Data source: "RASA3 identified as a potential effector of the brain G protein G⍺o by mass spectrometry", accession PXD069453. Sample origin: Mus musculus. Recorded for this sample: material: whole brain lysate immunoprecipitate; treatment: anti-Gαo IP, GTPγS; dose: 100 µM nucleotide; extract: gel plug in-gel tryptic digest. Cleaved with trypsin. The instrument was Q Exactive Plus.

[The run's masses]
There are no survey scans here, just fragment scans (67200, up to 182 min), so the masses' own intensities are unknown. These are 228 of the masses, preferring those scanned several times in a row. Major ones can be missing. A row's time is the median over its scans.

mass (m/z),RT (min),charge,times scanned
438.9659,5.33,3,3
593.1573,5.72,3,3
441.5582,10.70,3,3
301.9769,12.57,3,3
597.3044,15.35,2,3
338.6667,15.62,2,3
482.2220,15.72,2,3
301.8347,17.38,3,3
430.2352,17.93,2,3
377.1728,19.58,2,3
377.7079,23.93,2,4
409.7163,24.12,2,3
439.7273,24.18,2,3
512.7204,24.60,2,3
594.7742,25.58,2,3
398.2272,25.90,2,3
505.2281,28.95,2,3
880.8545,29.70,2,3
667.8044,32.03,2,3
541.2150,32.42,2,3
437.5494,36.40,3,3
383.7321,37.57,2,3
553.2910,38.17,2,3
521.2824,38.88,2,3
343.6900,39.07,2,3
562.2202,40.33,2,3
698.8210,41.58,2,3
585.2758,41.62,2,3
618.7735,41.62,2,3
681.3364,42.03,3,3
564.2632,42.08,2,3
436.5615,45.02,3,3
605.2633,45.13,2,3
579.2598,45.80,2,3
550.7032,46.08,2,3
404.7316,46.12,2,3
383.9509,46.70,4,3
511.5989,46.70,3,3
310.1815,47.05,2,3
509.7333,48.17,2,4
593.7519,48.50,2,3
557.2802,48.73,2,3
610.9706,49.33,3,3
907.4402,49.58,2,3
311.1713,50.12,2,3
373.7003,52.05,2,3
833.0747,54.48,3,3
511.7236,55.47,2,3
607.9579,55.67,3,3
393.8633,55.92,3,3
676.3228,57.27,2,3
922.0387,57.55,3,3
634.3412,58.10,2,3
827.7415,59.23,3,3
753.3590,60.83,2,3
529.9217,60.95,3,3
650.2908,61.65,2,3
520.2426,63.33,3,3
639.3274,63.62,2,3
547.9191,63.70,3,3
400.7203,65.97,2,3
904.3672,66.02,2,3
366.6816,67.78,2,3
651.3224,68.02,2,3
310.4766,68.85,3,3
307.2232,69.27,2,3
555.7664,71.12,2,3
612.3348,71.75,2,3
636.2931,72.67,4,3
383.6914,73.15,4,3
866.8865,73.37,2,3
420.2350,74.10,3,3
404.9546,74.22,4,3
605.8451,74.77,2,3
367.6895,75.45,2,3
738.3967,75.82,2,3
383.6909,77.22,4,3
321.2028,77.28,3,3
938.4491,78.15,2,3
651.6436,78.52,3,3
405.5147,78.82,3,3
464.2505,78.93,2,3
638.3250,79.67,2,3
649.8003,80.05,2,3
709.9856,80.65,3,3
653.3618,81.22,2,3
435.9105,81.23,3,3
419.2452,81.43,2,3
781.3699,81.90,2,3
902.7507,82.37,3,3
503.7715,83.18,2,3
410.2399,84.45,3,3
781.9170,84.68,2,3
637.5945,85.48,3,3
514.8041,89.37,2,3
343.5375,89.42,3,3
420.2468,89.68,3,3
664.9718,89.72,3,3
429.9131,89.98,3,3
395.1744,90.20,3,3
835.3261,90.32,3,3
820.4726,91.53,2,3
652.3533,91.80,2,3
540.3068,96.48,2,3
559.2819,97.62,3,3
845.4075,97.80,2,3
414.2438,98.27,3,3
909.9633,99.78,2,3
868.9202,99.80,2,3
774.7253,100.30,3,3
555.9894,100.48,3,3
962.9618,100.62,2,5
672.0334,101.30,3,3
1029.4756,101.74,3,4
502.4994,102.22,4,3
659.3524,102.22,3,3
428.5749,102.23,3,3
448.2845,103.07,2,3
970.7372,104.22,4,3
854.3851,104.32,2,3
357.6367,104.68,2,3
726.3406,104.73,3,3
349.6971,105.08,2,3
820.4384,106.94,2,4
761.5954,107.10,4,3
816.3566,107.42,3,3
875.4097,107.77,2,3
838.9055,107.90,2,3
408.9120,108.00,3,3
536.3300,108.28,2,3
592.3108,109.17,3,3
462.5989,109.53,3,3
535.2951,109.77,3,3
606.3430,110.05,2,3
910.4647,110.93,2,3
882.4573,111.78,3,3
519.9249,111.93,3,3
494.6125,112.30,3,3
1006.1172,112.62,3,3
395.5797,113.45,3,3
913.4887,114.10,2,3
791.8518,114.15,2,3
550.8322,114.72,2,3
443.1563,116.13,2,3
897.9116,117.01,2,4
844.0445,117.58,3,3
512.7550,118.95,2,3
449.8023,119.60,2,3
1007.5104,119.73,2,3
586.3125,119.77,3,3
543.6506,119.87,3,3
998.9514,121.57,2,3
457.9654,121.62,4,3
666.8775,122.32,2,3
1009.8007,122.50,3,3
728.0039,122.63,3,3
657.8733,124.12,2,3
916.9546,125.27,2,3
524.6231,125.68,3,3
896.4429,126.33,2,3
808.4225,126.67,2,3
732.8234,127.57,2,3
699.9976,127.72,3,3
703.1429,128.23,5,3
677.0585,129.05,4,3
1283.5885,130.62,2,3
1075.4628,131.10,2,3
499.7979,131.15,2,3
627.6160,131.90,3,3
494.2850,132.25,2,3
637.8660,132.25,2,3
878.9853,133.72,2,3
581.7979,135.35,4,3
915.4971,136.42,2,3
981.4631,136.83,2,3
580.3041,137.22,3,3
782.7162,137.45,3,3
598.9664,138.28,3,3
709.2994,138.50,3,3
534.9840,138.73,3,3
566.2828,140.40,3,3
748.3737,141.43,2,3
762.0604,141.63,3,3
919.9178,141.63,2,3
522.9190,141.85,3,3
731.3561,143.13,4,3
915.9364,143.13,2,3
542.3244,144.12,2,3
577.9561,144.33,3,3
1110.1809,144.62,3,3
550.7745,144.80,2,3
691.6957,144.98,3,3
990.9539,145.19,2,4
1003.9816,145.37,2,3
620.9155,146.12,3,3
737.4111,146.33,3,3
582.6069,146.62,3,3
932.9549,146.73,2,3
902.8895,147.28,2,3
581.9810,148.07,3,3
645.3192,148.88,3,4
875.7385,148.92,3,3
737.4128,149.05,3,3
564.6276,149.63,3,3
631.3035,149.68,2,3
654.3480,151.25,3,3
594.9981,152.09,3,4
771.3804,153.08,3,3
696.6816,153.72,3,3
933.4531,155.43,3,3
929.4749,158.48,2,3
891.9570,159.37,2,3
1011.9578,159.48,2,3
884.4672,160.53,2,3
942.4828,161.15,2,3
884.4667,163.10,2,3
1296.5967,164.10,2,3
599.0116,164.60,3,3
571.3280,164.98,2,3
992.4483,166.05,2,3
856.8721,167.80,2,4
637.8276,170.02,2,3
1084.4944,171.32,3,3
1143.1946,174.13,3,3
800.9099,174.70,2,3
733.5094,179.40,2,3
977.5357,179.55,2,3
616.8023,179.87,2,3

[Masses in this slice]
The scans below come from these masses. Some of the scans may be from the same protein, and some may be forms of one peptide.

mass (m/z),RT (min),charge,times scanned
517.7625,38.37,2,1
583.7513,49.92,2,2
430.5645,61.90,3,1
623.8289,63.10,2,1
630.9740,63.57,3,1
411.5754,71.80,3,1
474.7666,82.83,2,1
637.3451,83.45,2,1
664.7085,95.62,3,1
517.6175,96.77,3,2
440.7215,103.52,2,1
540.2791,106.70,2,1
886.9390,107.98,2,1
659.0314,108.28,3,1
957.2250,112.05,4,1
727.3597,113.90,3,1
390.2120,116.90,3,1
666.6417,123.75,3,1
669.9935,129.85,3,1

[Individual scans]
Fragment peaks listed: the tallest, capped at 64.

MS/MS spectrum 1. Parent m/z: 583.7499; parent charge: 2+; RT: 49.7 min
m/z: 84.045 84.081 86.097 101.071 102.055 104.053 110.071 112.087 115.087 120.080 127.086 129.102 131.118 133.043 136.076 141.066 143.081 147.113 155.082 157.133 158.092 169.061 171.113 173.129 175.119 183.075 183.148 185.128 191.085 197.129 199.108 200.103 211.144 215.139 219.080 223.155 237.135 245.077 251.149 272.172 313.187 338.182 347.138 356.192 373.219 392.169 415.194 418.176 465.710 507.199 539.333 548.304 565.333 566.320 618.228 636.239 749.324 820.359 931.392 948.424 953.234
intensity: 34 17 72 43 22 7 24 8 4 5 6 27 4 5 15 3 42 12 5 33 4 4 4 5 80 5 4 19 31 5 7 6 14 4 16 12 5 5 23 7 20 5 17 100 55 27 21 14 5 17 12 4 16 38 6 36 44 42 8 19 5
Ions assigned:
- 175.119: y1
- 392.169: y3
- 507.199: y4
- 636.239: y5
- 749.324: y6
- 820.359: y7
- 948.424: y8
- 219.080: b2
- 347.138: b3
- 418.176: b4
- 158.092: y1-NH3
- 618.228: y5-H2O
- 931.392: y8-NH3
- 465.710: y8-H2O 2+
- 191.085: a2
- 313.187: internal-QAI
- 84.045: E-H2O immonium
- 86.097: L/I immonium
- 101.071: Q immonium
- 102.055: E immonium
- 104.053: M immonium
- 112.087: R-NH3 immonium
- 133.043: C(cam) immonium
Putative peptide: SMQAIEDC[+57.0215]GR
Confidence in the match: very high
Also possible: none

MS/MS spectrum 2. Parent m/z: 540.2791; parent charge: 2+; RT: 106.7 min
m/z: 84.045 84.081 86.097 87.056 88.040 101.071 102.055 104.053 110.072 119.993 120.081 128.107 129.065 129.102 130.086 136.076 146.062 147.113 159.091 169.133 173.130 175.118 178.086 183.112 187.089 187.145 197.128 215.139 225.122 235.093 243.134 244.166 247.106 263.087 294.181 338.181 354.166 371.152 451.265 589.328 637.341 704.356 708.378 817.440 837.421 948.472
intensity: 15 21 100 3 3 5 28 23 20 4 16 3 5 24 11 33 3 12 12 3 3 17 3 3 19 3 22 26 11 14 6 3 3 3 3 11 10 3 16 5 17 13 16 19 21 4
Ions assigned:
- 175.118: y1
- 338.181: y2
- 451.265: y3
- 637.341: y4
- 708.378: y5
- 837.421: y6
- 243.134: b2
- 225.122: b2-H2O
- 354.166: b3-H2O
- 102.055: a1
- 215.139: a2
- 84.045: E-H2O immonium
- 86.097: L/I immonium
- 136.076: Y immonium
- 159.091: W immonium
Putative peptide: EIEAWIYR
Confidence in the match: very high
Also possible: none

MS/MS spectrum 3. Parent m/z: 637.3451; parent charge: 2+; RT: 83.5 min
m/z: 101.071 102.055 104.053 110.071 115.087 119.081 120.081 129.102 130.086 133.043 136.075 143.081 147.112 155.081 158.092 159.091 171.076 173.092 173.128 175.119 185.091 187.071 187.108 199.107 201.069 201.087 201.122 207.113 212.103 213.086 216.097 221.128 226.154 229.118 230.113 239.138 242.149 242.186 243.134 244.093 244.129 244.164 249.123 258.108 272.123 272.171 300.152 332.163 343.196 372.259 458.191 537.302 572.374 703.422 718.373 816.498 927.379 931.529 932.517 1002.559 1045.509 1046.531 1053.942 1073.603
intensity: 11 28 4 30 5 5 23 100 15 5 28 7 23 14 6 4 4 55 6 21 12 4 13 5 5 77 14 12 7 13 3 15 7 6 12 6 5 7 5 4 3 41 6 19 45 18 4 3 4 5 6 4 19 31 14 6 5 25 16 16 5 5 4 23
Ions assigned:
- 147.112: y1
- 244.164: y2
- 372.259: y3
- 572.374: y5
- 703.422: y6
- 816.498: y7
- 931.529: y8
- 1002.559: y9
- 1073.603: y10
- 537.302: y10 2+
- 201.087: b2
- 272.123: b3
- 458.191: b5
- 129.102: y1-H2O
- 130.086: y1-NH3
- 226.154: y2-H2O
- 173.092: a2
- 244.129: a3
- 115.087: internal-AA-CO
- 143.081: internal-AA
- 173.128: internal-SL-CO
- 187.071: internal-AD
- 201.122: internal-SL
- 229.118: internal-DL
- 242.186: internal-LK
- 258.108: internal-AAD
- 300.152: internal-ADL
- 332.163: internal-LMS
- 102.055: E immonium
- 104.053: M immonium
Putative peptide: AEAADLMSLKPK
Confidence in the match: very high
Also possible: none

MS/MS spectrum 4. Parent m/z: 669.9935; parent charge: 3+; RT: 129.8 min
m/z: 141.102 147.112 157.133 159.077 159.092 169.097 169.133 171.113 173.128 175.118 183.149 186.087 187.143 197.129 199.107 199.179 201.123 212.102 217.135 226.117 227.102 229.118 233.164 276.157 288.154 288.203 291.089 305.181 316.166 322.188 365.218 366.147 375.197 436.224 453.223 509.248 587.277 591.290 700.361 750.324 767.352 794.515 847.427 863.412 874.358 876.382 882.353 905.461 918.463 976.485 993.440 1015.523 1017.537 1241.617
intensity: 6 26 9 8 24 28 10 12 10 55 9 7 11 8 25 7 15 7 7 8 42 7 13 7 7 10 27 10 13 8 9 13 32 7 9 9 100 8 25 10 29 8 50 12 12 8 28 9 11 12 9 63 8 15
Ions assigned:
- 175.118: y1
- 375.197: y3
- 587.277: y5
- 700.361: y6
- 847.427: y7
- 918.463: y8
- 1015.523: y9
- 1241.617: y11
- 186.087: b2
- 767.352: b8
- 993.440: b10
- 750.324: b8-NH3
- 141.102: internal-PA-CO
- 169.097: internal-PA
- 171.113: internal-GL
- 199.107: internal-PE-CO
- 227.102: internal-PE
- 316.166: internal-PAF
- 365.218: internal-PPGL
Putative peptide: ANC[+57.0215]GPPGLPEPAFLPDAER
Confidence in the match: very high
Also possible: none

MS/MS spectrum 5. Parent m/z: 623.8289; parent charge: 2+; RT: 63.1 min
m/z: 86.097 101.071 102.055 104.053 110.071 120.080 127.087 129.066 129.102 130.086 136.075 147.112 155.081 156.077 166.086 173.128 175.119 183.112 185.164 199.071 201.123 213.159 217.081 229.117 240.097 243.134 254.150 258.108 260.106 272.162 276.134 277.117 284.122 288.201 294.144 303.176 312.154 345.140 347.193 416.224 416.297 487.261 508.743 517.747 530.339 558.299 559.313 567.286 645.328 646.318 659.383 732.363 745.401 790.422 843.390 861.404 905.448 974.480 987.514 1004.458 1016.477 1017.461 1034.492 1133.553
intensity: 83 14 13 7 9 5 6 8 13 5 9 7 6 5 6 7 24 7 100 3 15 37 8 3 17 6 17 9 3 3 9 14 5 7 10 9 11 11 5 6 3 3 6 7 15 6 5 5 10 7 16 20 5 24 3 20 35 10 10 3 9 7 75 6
Ions assigned:
- 175.119: y1
- 288.201: y2
- 416.297: y3
- 530.339: y4
- 659.383: y5
- 790.422: y6
- 905.448: y7
- 1034.492: y8
- 517.747: y8 2+
- 1133.553: y9
- 567.286: y9 2+
- 213.159: b2
- 1016.477: y8-H2O
- 1017.461: y8-NH3
- 508.743: y8-H2O 2+
- 185.164: a2
- 201.123: internal-VE-CO
- 229.117: internal-VE
- 86.097: L/I immonium
- 102.055: E immonium
- 104.053: M immonium
Putative peptide: LVEDMENKIR
Confidence in the match: very high
Also possible: none

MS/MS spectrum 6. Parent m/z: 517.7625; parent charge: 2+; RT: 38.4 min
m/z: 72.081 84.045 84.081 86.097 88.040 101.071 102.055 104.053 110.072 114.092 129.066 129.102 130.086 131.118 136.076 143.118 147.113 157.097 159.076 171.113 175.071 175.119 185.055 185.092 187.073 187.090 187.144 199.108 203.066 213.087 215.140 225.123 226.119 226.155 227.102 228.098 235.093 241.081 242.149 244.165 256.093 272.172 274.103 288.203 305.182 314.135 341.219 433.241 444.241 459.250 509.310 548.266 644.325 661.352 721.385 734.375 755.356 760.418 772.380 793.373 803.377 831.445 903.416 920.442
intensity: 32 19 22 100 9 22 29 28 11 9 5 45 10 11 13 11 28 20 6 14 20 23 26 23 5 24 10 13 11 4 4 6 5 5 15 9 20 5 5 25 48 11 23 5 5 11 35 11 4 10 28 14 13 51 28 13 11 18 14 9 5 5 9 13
Ions assigned:
- 147.113: y1
- 244.165: y2
- 341.219: y3
- 509.310: y5
- 721.385: y7
- 185.092: b2
- 314.135: b3
- 129.102: y1-H2O
- 130.086: y1-NH3
- 226.155: y2-H2O
- 157.097: a2
- 84.045: E-H2O immonium
- 84.081: K-NH3 immonium
- 88.040: D immonium
- 102.055: E immonium
Putative peptide: SPEPDPAPPK
Confidence in the match: high
Also possible: none
Probable second peptide in the scan: DSAVLDQSAK/2 at m/z 517.26, with b2 203.066, b3 274.103, y3 305.182, y4 433.241, y5 548.266, y6 661.352, y7 760.418

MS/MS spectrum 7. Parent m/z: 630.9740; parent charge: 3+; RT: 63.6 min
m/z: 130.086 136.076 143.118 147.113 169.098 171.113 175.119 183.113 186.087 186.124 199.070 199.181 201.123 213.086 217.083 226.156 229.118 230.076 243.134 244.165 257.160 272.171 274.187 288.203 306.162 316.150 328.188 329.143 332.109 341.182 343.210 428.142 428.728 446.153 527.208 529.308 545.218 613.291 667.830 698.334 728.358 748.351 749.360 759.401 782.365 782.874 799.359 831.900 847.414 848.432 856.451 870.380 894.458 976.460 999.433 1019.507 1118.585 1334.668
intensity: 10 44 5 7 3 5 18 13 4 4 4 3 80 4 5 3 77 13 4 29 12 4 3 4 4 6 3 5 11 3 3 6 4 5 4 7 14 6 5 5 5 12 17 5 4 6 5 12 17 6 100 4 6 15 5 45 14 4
Ions assigned:
- 147.113: y1
- 244.165: y2
- 529.308: y4
- 759.401: y6
- 856.451: y7
- 428.728: y7 2+
- 1019.507: y8
- 1118.585: y9
- 1334.668: y11
- 667.830: y11 2+
- 782.365: y13 2+
- 831.900: y14 2+
- 229.118: b2
- 328.188: b3
- 130.086: y1-NH3
- 226.156: y2-H2O
- 201.123: a2
- 199.070: internal-SE-H2O
- 217.083: internal-SE
- 230.076: internal-ND
- 316.150: internal-SEV
- 329.143: internal-VND
- 332.109: internal-DSE
- 446.153: internal-NDSE
- 613.291: internal-PTERE
- 136.076: Y immonium
Putative peptide: VEVNDSEVYPTEREPK
Confidence in the match: very high
Also possible: none

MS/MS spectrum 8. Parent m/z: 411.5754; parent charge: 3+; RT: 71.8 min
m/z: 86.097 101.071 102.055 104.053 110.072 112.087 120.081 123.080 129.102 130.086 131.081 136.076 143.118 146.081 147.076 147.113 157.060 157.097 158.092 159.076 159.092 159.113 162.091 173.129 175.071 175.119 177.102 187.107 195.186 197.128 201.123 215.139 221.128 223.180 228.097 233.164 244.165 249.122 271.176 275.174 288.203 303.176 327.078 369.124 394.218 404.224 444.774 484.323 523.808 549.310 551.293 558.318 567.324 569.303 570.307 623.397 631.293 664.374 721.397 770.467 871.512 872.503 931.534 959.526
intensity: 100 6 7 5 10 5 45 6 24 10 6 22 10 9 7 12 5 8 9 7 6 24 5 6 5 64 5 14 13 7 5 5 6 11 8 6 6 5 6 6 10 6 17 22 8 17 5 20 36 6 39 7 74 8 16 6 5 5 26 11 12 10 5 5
Ions assigned:
- 175.119: y1
- 288.203: y2
- 484.323: y4
- 444.774: y7 2+
- 523.808: y9 2+
- 567.324: y10 2+
- 187.107: b2
- 158.092: y1-NH3
- 271.176: y2-NH3
- 623.397: y5-NH3
- 770.467: y6-NH3
- 871.512: y7-NH3
- 558.318: y10-H2O 2+
- 159.113: a2
- 131.081: internal-SA-CO
- 147.076: internal-SS-CO
- 157.060: internal-SS-H2O
- 159.076: internal-SA
- 175.071: internal-SS
- 197.128: internal-PV
- 221.128: internal-TF-CO
- 249.122: internal-TF
- 86.097: L/I immonium
- 112.087: R-NH3 immonium
- 120.081: F immonium
Putative peptide: VSSATFRPVIR
Confidence in the match: very high
Also possible: none

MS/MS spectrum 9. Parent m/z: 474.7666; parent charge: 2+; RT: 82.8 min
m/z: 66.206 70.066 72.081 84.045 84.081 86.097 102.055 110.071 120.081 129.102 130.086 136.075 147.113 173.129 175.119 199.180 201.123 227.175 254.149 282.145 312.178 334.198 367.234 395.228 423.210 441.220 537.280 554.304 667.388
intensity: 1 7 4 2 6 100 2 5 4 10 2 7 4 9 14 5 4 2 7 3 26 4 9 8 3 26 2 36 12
Ions assigned:
- 175.119: y1
- 312.178: y2
- 441.220: y3
- 554.304: y4
- 667.388: y5
- 334.198: y5 2+
- 282.145: b3
- 395.228: b4
- 423.210: y3-H2O
- 537.280: y4-NH3
- 84.045: a1
- 254.149: a3
- 367.234: a4
- 199.180: internal-IL-CO
- 227.175: internal-IL
- 86.097: L/I immonium
- 102.055: E immonium
- 110.071: H immonium
Putative peptide: [-17.0265]-QGILLEHR
Confidence in the match: very high
Also possible: none

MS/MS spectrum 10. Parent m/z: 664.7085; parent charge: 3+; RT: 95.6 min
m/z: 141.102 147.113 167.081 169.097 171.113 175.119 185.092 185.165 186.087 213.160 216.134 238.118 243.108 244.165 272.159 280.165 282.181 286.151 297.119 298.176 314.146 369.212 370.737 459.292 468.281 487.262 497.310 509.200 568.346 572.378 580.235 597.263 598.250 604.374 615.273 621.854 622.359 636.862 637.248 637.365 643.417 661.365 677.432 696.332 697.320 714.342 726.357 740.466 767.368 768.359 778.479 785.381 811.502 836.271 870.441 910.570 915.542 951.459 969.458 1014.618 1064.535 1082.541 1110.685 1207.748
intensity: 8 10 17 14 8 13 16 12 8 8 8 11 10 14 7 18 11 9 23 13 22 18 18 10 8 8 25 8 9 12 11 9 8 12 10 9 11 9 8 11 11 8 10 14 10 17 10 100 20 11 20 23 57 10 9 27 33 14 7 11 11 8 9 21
Ions assigned:
- 147.113: y1
- 244.165: y2
- 459.292: y4
- 572.378: y5
- 643.417: y6
- 740.466: y7
- 370.737: y7 2+
- 811.502: y8
- 910.570: y9
- 1110.685: y11
- 1207.748: y12
- 604.374: y12 2+
- 186.087: b2
- 314.146: b3
- 615.273: b6
- 714.342: b7
- 785.381: b8
- 969.458: b10
- 1082.541: b11
- 297.119: b3-NH3
- 597.263: b6-H2O
- 598.250: b6-NH3
- 696.332: b7-H2O
- 697.320: b7-NH3
- 767.368: b8-H2O
- 768.359: b8-NH3
- 951.459: b10-H2O
- 1064.535: b11-H2O
- 286.151: a3
- 141.102: internal-AP-CO
- 167.081: internal-PS-H2O
- 169.097: internal-AP
- 171.113: internal-AV
- 185.092: internal-PS
- 185.165: internal-LV-CO
- 213.160: internal-LV
- 216.134: internal-SK
- 272.159: internal-TAV
- 280.165: internal-PSL-H2O
- 282.181: internal-PAL
- 298.176: internal-PSL
- 369.212: internal-APSL
- 468.281: internal-PSLVA
- 497.310: internal-PALSK
Putative peptide: QGQETAVAPSLVAPALSKPK
Confidence in the match: very high
Also possible: none

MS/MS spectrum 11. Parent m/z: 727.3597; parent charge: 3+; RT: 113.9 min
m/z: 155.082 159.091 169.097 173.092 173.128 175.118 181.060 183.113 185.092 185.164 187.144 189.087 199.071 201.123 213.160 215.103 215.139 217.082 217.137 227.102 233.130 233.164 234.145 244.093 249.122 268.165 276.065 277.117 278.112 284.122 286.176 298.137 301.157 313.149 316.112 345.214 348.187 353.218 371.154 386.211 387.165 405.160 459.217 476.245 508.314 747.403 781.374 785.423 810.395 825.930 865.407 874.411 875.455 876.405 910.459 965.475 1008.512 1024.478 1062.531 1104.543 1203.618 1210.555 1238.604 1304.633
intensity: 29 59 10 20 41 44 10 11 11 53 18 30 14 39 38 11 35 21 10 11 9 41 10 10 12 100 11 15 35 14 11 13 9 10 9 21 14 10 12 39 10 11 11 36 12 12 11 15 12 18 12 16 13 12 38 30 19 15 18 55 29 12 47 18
Ions assigned:
- 234.145: y2
- 348.187: y3
- 476.245: y4
- 747.403: y7
- 910.459: y8
- 1104.543: y10
- 1203.618: y11
- 874.411: y17 2+
- 173.092: b2
- 286.176: b3
- 876.405: b9
- 459.217: y4-NH3
- 865.407: y17-H2O 2+
- 155.082: b2-H2O
- 268.165: b3-H2O
- 244.093: internal-DGA
Putative peptide: ATLFEDGAATVGHYTAVQNSK
Confidence in the match: very high
Also possible: none

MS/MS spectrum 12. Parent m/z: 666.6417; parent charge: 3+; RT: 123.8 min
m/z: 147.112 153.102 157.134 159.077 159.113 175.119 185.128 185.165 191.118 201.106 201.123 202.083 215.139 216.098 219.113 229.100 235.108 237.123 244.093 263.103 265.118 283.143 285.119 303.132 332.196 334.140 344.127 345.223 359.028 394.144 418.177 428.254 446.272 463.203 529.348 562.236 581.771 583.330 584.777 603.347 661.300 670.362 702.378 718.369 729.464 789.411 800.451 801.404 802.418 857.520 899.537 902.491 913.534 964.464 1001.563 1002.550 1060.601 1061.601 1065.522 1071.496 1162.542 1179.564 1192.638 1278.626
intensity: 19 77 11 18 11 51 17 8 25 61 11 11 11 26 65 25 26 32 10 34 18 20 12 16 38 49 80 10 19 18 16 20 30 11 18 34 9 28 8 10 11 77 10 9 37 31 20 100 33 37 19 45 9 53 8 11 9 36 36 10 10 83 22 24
Ions assigned:
- 175.119: y1
- 345.223: y3
- 446.272: y4
- 583.330: y5
- 670.362: y6
- 801.404: y7
- 964.464: y8
- 1065.522: y9
- 1179.564: y10
- 1278.626: y11
- 159.077: b2
- 428.254: y4-H2O
- 1162.542: y10-NH3
- 581.771: y10-NH3 2+
- 334.140: internal-DFA
- 344.127: internal-PMD
- 394.144: internal-MDF
- 562.236: internal-PMDFA
- 661.300: internal-PMDFAV
Putative peptide: SAPMDFAVNTYMSHTGIR
Confidence in the match: high
Also possible: none

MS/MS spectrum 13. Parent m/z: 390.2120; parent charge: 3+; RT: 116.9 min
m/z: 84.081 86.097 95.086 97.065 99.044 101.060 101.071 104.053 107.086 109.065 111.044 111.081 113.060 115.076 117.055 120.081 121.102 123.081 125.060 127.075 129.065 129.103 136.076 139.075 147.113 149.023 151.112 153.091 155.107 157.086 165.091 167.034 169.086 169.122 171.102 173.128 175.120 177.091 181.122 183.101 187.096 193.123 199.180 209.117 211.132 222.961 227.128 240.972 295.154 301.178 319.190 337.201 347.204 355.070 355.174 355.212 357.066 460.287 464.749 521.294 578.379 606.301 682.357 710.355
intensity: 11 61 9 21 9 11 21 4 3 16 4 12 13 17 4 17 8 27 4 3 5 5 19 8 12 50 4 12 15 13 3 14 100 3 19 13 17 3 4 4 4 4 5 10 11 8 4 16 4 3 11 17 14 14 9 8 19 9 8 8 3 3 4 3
Ions assigned: none made
Putative peptide: no confident match

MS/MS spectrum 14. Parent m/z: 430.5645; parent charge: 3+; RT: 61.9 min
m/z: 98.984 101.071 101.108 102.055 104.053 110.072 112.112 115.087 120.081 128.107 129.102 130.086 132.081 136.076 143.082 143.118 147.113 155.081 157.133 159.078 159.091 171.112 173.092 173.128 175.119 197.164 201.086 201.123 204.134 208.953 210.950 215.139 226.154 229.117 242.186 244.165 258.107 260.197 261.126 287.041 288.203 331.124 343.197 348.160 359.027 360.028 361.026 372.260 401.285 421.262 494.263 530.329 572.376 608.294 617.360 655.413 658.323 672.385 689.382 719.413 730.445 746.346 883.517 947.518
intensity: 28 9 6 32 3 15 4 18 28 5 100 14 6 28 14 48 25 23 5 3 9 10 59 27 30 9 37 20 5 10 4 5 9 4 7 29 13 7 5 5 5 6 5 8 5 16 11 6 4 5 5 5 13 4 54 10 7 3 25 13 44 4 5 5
Relative to scan 3, the neutral mass is about 16.00 Da heavier. The peaks in common include that scan's b2, y1, y2, y3 and y5. Moved by the same mass: scan 3's y6 to 719.413, y8 to 947.518.
Ions assigned:
- 147.113: y1
- 244.165: y2
- 372.260: y3
- 572.376: y5
- 719.413: y6
- 947.518: y8
- 201.086: b2
- 129.102: y1-H2O
- 130.086: y1-NH3
- 226.154: y2-H2O
- 655.413: y6-CH4SO
- 883.517: y8-CH4SO
- 173.092: a2
- 258.107: internal-AAD
- 348.160: internal-LM[+15.9949]S
- 101.108: K immonium
- 102.055: E immonium
- 104.053: M immonium
Putative peptide: AEAADLM[+15.9949]SLKPK
Confidence in the match: very high
Also possible: none

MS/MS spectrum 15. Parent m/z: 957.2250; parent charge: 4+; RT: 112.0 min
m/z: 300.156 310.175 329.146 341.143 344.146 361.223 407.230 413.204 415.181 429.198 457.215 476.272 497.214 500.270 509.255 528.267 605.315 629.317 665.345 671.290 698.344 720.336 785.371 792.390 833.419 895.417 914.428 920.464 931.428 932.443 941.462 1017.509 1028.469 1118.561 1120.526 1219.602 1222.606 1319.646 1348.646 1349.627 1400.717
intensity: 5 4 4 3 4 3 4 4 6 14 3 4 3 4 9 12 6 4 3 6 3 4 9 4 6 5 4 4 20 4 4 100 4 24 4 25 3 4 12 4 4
Ions assigned:
- 920.464: y8
- 1017.509: y9
- 509.255: y9 2+
- 941.462: y16 2+
- 1118.561: y19 2+
- 1120.526: b10
- 1348.646: b12
- 500.270: y9-H2O 2+
- 932.443: y16-H2O 2+
Putative peptide: FLPGDSFLNEDLNQLIKRYC[+57.0215]NEAAPETPLDFAK
Confidence in the match: low
Also possible: none

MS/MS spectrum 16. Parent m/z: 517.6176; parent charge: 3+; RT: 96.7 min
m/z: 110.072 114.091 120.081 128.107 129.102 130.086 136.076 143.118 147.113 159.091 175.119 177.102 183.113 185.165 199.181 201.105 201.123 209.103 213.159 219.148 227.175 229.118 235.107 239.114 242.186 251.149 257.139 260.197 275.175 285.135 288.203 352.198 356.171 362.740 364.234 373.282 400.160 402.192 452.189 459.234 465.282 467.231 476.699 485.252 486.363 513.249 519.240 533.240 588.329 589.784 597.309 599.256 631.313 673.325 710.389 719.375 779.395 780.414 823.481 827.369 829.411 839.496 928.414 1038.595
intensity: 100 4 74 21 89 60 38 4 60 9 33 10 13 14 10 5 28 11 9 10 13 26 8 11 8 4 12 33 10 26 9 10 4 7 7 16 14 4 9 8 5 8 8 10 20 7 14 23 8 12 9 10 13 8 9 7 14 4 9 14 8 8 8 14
Ions assigned:
- 147.113: y1
- 260.197: y2
- 373.282: y3
- 486.363: y4
- 362.740: y6 2+
- 839.496: y7
- 1038.595: y9
- 588.329: y10 2+
- 719.375: y12 2+
- 229.118: b2
- 513.249: b4
- 827.369: b7
- 928.414: b8
- 533.240: b9 2+
- 589.784: b10 2+
- 129.102: y1-H2O
- 130.086: y1-NH3
- 242.186: y2-H2O
- 201.123: a2
- 485.252: a4
- 199.181: internal-LI-CO
- 209.103: internal-HA
- 227.175: internal-LI
- 239.114: internal-TH
- 251.149: internal-HL
- 257.139: internal-FH-CO
- 285.135: internal-FH
- 352.198: internal-THL
- 356.171: internal-FHA
- 364.234: internal-HLI
- 400.160: internal-DFH
- 452.189: internal-HAQD
- 465.282: internal-THLI
- 110.072: H immonium
- 120.081: F immonium
Putative peptide: LDFHAQDTHLILK
Confidence in the match: very high
Also possible: none

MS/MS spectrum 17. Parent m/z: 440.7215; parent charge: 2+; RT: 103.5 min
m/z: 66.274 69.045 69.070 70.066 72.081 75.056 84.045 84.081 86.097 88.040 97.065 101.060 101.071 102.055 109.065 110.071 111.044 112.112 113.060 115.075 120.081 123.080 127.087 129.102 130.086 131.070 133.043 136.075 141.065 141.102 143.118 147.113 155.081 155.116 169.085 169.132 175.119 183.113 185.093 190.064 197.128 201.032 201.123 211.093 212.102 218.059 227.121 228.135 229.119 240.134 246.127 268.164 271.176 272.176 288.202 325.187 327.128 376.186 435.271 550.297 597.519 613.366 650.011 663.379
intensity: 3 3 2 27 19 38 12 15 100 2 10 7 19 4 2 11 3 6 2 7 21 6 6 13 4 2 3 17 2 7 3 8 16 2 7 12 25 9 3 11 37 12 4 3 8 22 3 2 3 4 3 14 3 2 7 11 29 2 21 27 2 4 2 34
Ions assigned:
- 175.119: y1
- 288.202: y2
- 435.271: y3
- 550.297: y4
- 663.379: y5
- 218.059: b2
- 271.176: y2-NH3
- 190.064: a2
- 376.186: internal-LDF
- 86.097: L/I immonium
- 88.040: D immonium
- 120.081: F immonium
- 133.043: C(cam) immonium
Putative peptide: GC[+57.0215]LDFLR
Confidence in the match: high
Also possible: none

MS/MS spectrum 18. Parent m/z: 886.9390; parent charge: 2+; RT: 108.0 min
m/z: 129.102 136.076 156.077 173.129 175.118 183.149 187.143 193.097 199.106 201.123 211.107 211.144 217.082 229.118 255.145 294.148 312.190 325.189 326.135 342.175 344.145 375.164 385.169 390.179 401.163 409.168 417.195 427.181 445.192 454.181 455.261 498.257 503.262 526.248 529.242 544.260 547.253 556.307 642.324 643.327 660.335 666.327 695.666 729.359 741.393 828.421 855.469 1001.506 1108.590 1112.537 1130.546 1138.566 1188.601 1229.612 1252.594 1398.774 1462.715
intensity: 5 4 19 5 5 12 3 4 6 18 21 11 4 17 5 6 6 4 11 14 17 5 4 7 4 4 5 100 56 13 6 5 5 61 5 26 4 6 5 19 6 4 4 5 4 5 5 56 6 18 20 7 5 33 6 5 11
Ions assigned: none made
Putative peptide: unassigned

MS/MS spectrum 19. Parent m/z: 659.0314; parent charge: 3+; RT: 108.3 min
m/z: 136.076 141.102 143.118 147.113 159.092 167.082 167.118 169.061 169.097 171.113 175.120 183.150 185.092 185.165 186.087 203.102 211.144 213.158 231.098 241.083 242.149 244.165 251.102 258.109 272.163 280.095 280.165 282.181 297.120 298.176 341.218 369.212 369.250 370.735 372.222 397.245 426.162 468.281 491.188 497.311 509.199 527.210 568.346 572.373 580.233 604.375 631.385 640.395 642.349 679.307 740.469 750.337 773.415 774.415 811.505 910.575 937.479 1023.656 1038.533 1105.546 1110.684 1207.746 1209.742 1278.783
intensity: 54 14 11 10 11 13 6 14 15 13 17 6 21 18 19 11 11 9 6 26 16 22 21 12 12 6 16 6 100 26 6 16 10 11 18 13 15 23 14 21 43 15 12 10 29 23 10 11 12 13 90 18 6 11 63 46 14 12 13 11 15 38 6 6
Against scan 10, the neutral mass is about 17.03 Da lighter. Shared peaks include scan 10's y5, y7, y7 2+, y8, y9, y11, y12 and y12 2+. Moved by the same mass: scan 10's b2 to 169.061, b3 to 297.120.
Ions assigned:
- 147.113: y1
- 244.165: y2
- 572.373: y5
- 740.469: y7
- 370.735: y7 2+
- 811.505: y8
- 910.575: y9
- 1023.656: y10
- 1110.684: y11
- 1207.746: y12
- 604.375: y12 2+
- 1278.783: y13
- 169.061: b2
- 297.120: b3
- 426.162: b4
- 527.210: b5
- 631.385: y13-NH3 2+
- 280.095: b3-NH3
- 509.199: b5-H2O
- 580.233: b6-H2O
- 679.307: b7-H2O
- 750.337: b8-H2O
- 141.102: internal-AP-CO
- 143.118: internal-AV-CO
- 167.082: internal-PS-H2O
- 169.097: internal-AP
- 171.113: internal-AV
- 185.092: internal-PS
- 185.165: internal-LV-CO
- 186.087: internal-GQ
- 203.102: internal-ET-CO
- 213.158: internal-LV
- 231.098: internal-ET
- 242.149: internal-AVA
- 258.109: internal-QE
- 272.163: internal-TAV
- 280.165: internal-PSL-H2O
- 282.181: internal-PAL
- 298.176: internal-PSL
- 369.212: internal-APSL
- 397.245: internal-PSLV
- 468.281: internal-PSLVA
- 497.311: internal-PALSK
Putative peptide: [-17.0265]-QGQETAVAPSLVAPALSKPK
Confidence in the match: very high
Also possible: none

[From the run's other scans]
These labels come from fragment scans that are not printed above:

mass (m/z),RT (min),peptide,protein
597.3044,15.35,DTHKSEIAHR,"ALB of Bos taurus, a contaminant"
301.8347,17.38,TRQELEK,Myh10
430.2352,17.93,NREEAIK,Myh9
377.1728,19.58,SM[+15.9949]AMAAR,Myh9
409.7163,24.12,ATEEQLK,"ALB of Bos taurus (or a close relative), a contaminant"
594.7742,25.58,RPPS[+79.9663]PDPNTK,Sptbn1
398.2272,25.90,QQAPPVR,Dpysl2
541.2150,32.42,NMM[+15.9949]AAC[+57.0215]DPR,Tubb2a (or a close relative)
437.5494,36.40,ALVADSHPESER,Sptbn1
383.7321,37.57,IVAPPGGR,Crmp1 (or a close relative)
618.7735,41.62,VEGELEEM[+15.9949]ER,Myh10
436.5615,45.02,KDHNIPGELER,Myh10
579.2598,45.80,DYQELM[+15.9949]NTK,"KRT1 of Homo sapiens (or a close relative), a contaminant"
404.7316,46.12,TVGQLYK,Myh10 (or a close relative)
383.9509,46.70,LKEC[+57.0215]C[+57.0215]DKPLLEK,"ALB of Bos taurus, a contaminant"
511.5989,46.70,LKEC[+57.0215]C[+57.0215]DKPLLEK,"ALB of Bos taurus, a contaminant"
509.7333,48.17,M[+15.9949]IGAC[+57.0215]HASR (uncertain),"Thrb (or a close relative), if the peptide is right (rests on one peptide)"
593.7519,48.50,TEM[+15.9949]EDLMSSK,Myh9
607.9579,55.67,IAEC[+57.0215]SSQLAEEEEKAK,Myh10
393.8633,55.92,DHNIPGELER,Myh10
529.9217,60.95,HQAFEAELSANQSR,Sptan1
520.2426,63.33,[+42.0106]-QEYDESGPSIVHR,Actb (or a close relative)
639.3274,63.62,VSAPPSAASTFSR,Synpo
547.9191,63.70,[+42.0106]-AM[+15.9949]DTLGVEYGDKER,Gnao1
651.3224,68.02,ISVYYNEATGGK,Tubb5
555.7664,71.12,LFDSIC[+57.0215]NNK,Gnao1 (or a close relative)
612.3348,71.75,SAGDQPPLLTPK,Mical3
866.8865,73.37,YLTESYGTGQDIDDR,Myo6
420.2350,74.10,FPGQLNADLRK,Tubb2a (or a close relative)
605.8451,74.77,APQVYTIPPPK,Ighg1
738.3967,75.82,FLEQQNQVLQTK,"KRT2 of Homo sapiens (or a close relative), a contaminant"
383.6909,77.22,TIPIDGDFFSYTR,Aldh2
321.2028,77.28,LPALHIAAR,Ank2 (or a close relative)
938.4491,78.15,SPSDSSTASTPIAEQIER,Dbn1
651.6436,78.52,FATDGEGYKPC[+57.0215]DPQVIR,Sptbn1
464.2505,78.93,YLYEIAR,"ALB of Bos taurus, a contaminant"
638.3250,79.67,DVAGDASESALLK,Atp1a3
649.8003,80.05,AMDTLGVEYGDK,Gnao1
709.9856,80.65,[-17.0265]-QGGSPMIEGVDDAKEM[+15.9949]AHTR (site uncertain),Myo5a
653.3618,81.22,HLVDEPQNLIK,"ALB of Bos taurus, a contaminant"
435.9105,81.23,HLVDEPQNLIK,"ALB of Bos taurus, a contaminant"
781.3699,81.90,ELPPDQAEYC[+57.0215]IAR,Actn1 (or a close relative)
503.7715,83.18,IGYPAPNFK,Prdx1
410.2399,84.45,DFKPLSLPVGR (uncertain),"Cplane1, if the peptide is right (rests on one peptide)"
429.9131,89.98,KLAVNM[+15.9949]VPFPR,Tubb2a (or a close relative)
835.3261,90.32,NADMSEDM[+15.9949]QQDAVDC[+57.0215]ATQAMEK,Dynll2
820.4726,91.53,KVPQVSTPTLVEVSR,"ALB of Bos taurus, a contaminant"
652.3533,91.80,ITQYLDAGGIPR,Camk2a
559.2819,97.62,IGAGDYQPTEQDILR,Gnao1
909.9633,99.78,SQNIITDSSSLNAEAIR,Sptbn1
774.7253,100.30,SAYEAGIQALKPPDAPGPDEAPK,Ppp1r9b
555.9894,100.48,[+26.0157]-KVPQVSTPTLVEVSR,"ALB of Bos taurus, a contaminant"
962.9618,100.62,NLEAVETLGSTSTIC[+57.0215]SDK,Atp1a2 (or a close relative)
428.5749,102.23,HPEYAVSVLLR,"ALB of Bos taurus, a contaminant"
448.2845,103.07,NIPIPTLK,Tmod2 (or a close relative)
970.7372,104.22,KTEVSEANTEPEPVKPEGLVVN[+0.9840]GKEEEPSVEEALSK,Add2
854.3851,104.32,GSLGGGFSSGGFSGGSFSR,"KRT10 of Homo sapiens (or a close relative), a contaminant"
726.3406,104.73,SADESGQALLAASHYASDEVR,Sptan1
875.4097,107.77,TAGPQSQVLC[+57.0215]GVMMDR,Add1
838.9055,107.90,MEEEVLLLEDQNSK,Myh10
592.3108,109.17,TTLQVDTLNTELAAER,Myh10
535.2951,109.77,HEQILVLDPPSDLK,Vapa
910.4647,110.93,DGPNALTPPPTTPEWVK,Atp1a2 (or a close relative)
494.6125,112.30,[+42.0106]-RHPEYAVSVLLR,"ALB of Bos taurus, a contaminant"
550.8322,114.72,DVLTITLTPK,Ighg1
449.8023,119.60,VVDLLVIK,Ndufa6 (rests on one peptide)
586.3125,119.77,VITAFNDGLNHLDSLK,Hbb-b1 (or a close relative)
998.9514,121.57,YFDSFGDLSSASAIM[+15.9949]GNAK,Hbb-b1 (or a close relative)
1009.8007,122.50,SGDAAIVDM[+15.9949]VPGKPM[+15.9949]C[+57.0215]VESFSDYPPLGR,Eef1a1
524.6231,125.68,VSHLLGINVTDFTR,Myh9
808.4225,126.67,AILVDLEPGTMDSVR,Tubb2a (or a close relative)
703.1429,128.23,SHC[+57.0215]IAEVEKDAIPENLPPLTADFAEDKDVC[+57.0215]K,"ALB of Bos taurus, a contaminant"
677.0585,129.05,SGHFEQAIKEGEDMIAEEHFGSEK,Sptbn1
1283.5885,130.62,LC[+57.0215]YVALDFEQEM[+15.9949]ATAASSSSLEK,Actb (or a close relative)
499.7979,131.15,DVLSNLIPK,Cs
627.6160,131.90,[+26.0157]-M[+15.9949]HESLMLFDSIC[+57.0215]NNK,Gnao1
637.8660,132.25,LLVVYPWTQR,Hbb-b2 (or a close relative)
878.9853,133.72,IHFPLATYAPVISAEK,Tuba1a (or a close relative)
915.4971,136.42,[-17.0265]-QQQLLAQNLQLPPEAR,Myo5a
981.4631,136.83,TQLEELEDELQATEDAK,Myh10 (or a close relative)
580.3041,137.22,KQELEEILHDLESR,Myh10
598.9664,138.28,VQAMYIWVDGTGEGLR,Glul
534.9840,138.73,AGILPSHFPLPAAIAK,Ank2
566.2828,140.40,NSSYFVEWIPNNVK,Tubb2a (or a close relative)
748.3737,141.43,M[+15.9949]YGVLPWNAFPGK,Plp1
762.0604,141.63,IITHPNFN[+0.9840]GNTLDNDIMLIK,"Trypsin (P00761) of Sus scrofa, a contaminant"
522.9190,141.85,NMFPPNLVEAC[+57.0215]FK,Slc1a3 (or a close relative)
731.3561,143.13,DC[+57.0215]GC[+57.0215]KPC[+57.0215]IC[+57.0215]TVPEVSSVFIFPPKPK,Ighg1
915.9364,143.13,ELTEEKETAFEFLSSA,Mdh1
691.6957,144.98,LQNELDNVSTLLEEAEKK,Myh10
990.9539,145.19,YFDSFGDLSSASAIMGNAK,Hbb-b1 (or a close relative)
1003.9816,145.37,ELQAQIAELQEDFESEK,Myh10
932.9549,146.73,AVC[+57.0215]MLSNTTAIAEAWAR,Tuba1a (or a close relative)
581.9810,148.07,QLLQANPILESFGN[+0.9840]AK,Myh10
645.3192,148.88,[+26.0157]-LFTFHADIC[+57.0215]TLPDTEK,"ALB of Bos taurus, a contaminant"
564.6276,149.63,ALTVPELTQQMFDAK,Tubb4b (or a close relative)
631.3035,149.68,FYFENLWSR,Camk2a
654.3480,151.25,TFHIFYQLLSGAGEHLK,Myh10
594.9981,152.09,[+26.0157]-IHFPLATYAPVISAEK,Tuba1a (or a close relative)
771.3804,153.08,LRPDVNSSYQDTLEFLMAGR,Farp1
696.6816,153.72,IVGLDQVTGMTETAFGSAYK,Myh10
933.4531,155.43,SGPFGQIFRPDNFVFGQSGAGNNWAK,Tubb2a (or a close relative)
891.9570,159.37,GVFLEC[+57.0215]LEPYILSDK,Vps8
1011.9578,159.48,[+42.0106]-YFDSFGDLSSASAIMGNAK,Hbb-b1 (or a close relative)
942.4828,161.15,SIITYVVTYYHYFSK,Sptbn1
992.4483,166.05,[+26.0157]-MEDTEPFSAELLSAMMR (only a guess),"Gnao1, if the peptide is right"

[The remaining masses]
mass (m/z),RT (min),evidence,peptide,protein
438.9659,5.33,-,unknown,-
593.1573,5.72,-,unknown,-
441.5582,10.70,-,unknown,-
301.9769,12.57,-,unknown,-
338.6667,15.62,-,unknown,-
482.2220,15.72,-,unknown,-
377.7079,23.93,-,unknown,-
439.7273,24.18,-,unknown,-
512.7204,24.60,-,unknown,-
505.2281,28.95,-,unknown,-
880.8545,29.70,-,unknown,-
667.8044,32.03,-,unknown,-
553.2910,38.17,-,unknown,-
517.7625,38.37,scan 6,SPEPDPAPPK,Cep170b
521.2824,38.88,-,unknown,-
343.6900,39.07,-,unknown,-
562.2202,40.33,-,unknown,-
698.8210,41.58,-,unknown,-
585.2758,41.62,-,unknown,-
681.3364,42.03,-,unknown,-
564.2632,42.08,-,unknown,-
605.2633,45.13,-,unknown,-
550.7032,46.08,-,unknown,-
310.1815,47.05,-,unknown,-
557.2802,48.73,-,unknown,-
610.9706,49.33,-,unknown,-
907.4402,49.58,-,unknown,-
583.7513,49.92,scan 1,SMQAIEDC[+57.0215]GR,Acsl6
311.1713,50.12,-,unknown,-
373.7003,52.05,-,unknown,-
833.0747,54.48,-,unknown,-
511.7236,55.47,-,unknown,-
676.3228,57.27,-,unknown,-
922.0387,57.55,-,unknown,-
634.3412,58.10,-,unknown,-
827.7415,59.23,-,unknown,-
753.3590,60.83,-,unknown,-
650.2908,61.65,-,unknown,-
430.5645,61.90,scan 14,AEAADLM[+15.9949]SLKPK,Prxl2a
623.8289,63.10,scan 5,LVEDMENKIR,Capzb
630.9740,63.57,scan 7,VEVNDSEVYPTEREPK,Arhgef11
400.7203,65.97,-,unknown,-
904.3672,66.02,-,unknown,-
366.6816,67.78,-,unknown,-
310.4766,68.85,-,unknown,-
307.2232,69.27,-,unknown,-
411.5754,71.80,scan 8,VSSATFRPVIR,Cep170b
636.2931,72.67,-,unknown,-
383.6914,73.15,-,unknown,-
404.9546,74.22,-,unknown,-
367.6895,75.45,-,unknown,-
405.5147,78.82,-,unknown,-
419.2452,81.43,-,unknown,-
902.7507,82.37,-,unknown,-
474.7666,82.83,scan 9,[-17.0265]-QGILLEHR,Prxl2a
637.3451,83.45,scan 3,AEAADLMSLKPK,Prxl2a
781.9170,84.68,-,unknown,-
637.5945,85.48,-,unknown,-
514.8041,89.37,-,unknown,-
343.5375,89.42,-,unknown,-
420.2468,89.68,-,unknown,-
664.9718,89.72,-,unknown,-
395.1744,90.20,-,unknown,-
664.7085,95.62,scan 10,QGQETAVAPSLVAPALSKPK,Mapre1
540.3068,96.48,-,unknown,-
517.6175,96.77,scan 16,LDFHAQDTHLILK,Cep170b
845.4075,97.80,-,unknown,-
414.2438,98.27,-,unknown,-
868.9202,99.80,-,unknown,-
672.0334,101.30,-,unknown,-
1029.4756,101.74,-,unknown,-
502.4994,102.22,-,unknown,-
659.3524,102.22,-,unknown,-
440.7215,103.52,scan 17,GC[+57.0215]LDFLR,Tars1 (or a close relative)
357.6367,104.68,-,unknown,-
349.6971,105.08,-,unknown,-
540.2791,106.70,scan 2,EIEAWIYR,Madd
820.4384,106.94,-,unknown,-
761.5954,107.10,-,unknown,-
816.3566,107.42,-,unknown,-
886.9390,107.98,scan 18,unknown,-
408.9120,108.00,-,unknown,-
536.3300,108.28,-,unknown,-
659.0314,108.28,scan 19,[-17.0265]-QGQETAVAPSLVAPALSKPK,Mapre1
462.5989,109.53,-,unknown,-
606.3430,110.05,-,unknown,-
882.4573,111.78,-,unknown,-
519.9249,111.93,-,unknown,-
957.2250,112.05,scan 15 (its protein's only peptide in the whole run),FLPGDSFLNEDLNQLIKRYC[+57.0215]NEAAPETPLDFAK (uncertain),"Noc3l, if the peptide is right (rests on one peptide)"
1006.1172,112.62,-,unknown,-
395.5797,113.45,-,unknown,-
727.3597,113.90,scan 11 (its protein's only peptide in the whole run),ATLFEDGAATVGHYTAVQNSK,Cdk5r1 (rests on one peptide)
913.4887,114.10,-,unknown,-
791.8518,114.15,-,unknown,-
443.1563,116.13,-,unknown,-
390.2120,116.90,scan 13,unknown,-
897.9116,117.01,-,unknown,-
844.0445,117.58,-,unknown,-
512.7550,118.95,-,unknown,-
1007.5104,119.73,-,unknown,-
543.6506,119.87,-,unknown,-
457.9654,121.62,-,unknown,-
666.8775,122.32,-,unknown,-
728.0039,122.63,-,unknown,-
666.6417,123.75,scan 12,SAPMDFAVNTYMSHTGIR,Arhgef11
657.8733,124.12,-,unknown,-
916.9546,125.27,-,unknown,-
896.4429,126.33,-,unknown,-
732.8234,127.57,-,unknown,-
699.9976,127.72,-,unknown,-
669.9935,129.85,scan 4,ANC[+57.0215]GPPGLPEPAFLPDAER,Cep170b
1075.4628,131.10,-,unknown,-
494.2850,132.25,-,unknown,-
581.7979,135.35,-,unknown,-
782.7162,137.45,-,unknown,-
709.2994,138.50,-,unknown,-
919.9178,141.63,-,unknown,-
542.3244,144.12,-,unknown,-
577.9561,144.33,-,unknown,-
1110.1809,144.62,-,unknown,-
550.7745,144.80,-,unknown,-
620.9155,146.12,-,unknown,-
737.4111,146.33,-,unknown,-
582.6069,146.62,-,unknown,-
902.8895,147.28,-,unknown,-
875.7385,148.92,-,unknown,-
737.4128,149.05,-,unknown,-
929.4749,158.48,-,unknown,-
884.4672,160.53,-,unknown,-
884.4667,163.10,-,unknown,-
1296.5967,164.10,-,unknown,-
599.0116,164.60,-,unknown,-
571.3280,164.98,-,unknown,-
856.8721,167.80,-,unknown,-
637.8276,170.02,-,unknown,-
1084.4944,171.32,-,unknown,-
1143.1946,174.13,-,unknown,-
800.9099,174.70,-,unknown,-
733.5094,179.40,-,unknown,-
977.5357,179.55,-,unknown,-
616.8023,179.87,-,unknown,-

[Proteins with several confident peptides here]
- Scans 3, 9 and 14: 2 peptides of Peroxiredoxin-like 2A (Prxl2a, Q9CYH2). These scans cover residues 79-90 and 181-188 of its 218 residues.
- Scans 4, 6, 8 and 16: 4 peptides of Centrosomal protein of 170 kDa protein B (Cep170b, Q80U49). These scans cover residues 601-611, 843-852, 897-909 and 1553-1571 of its 1574 residues.
- Scans 7 and 12: 2 peptides of Rho guanine nucleotide exchange factor 11 (Arhgef11, Q68FM7). These scans cover residues 509-526 and 1142-1157 of its 1552 residues.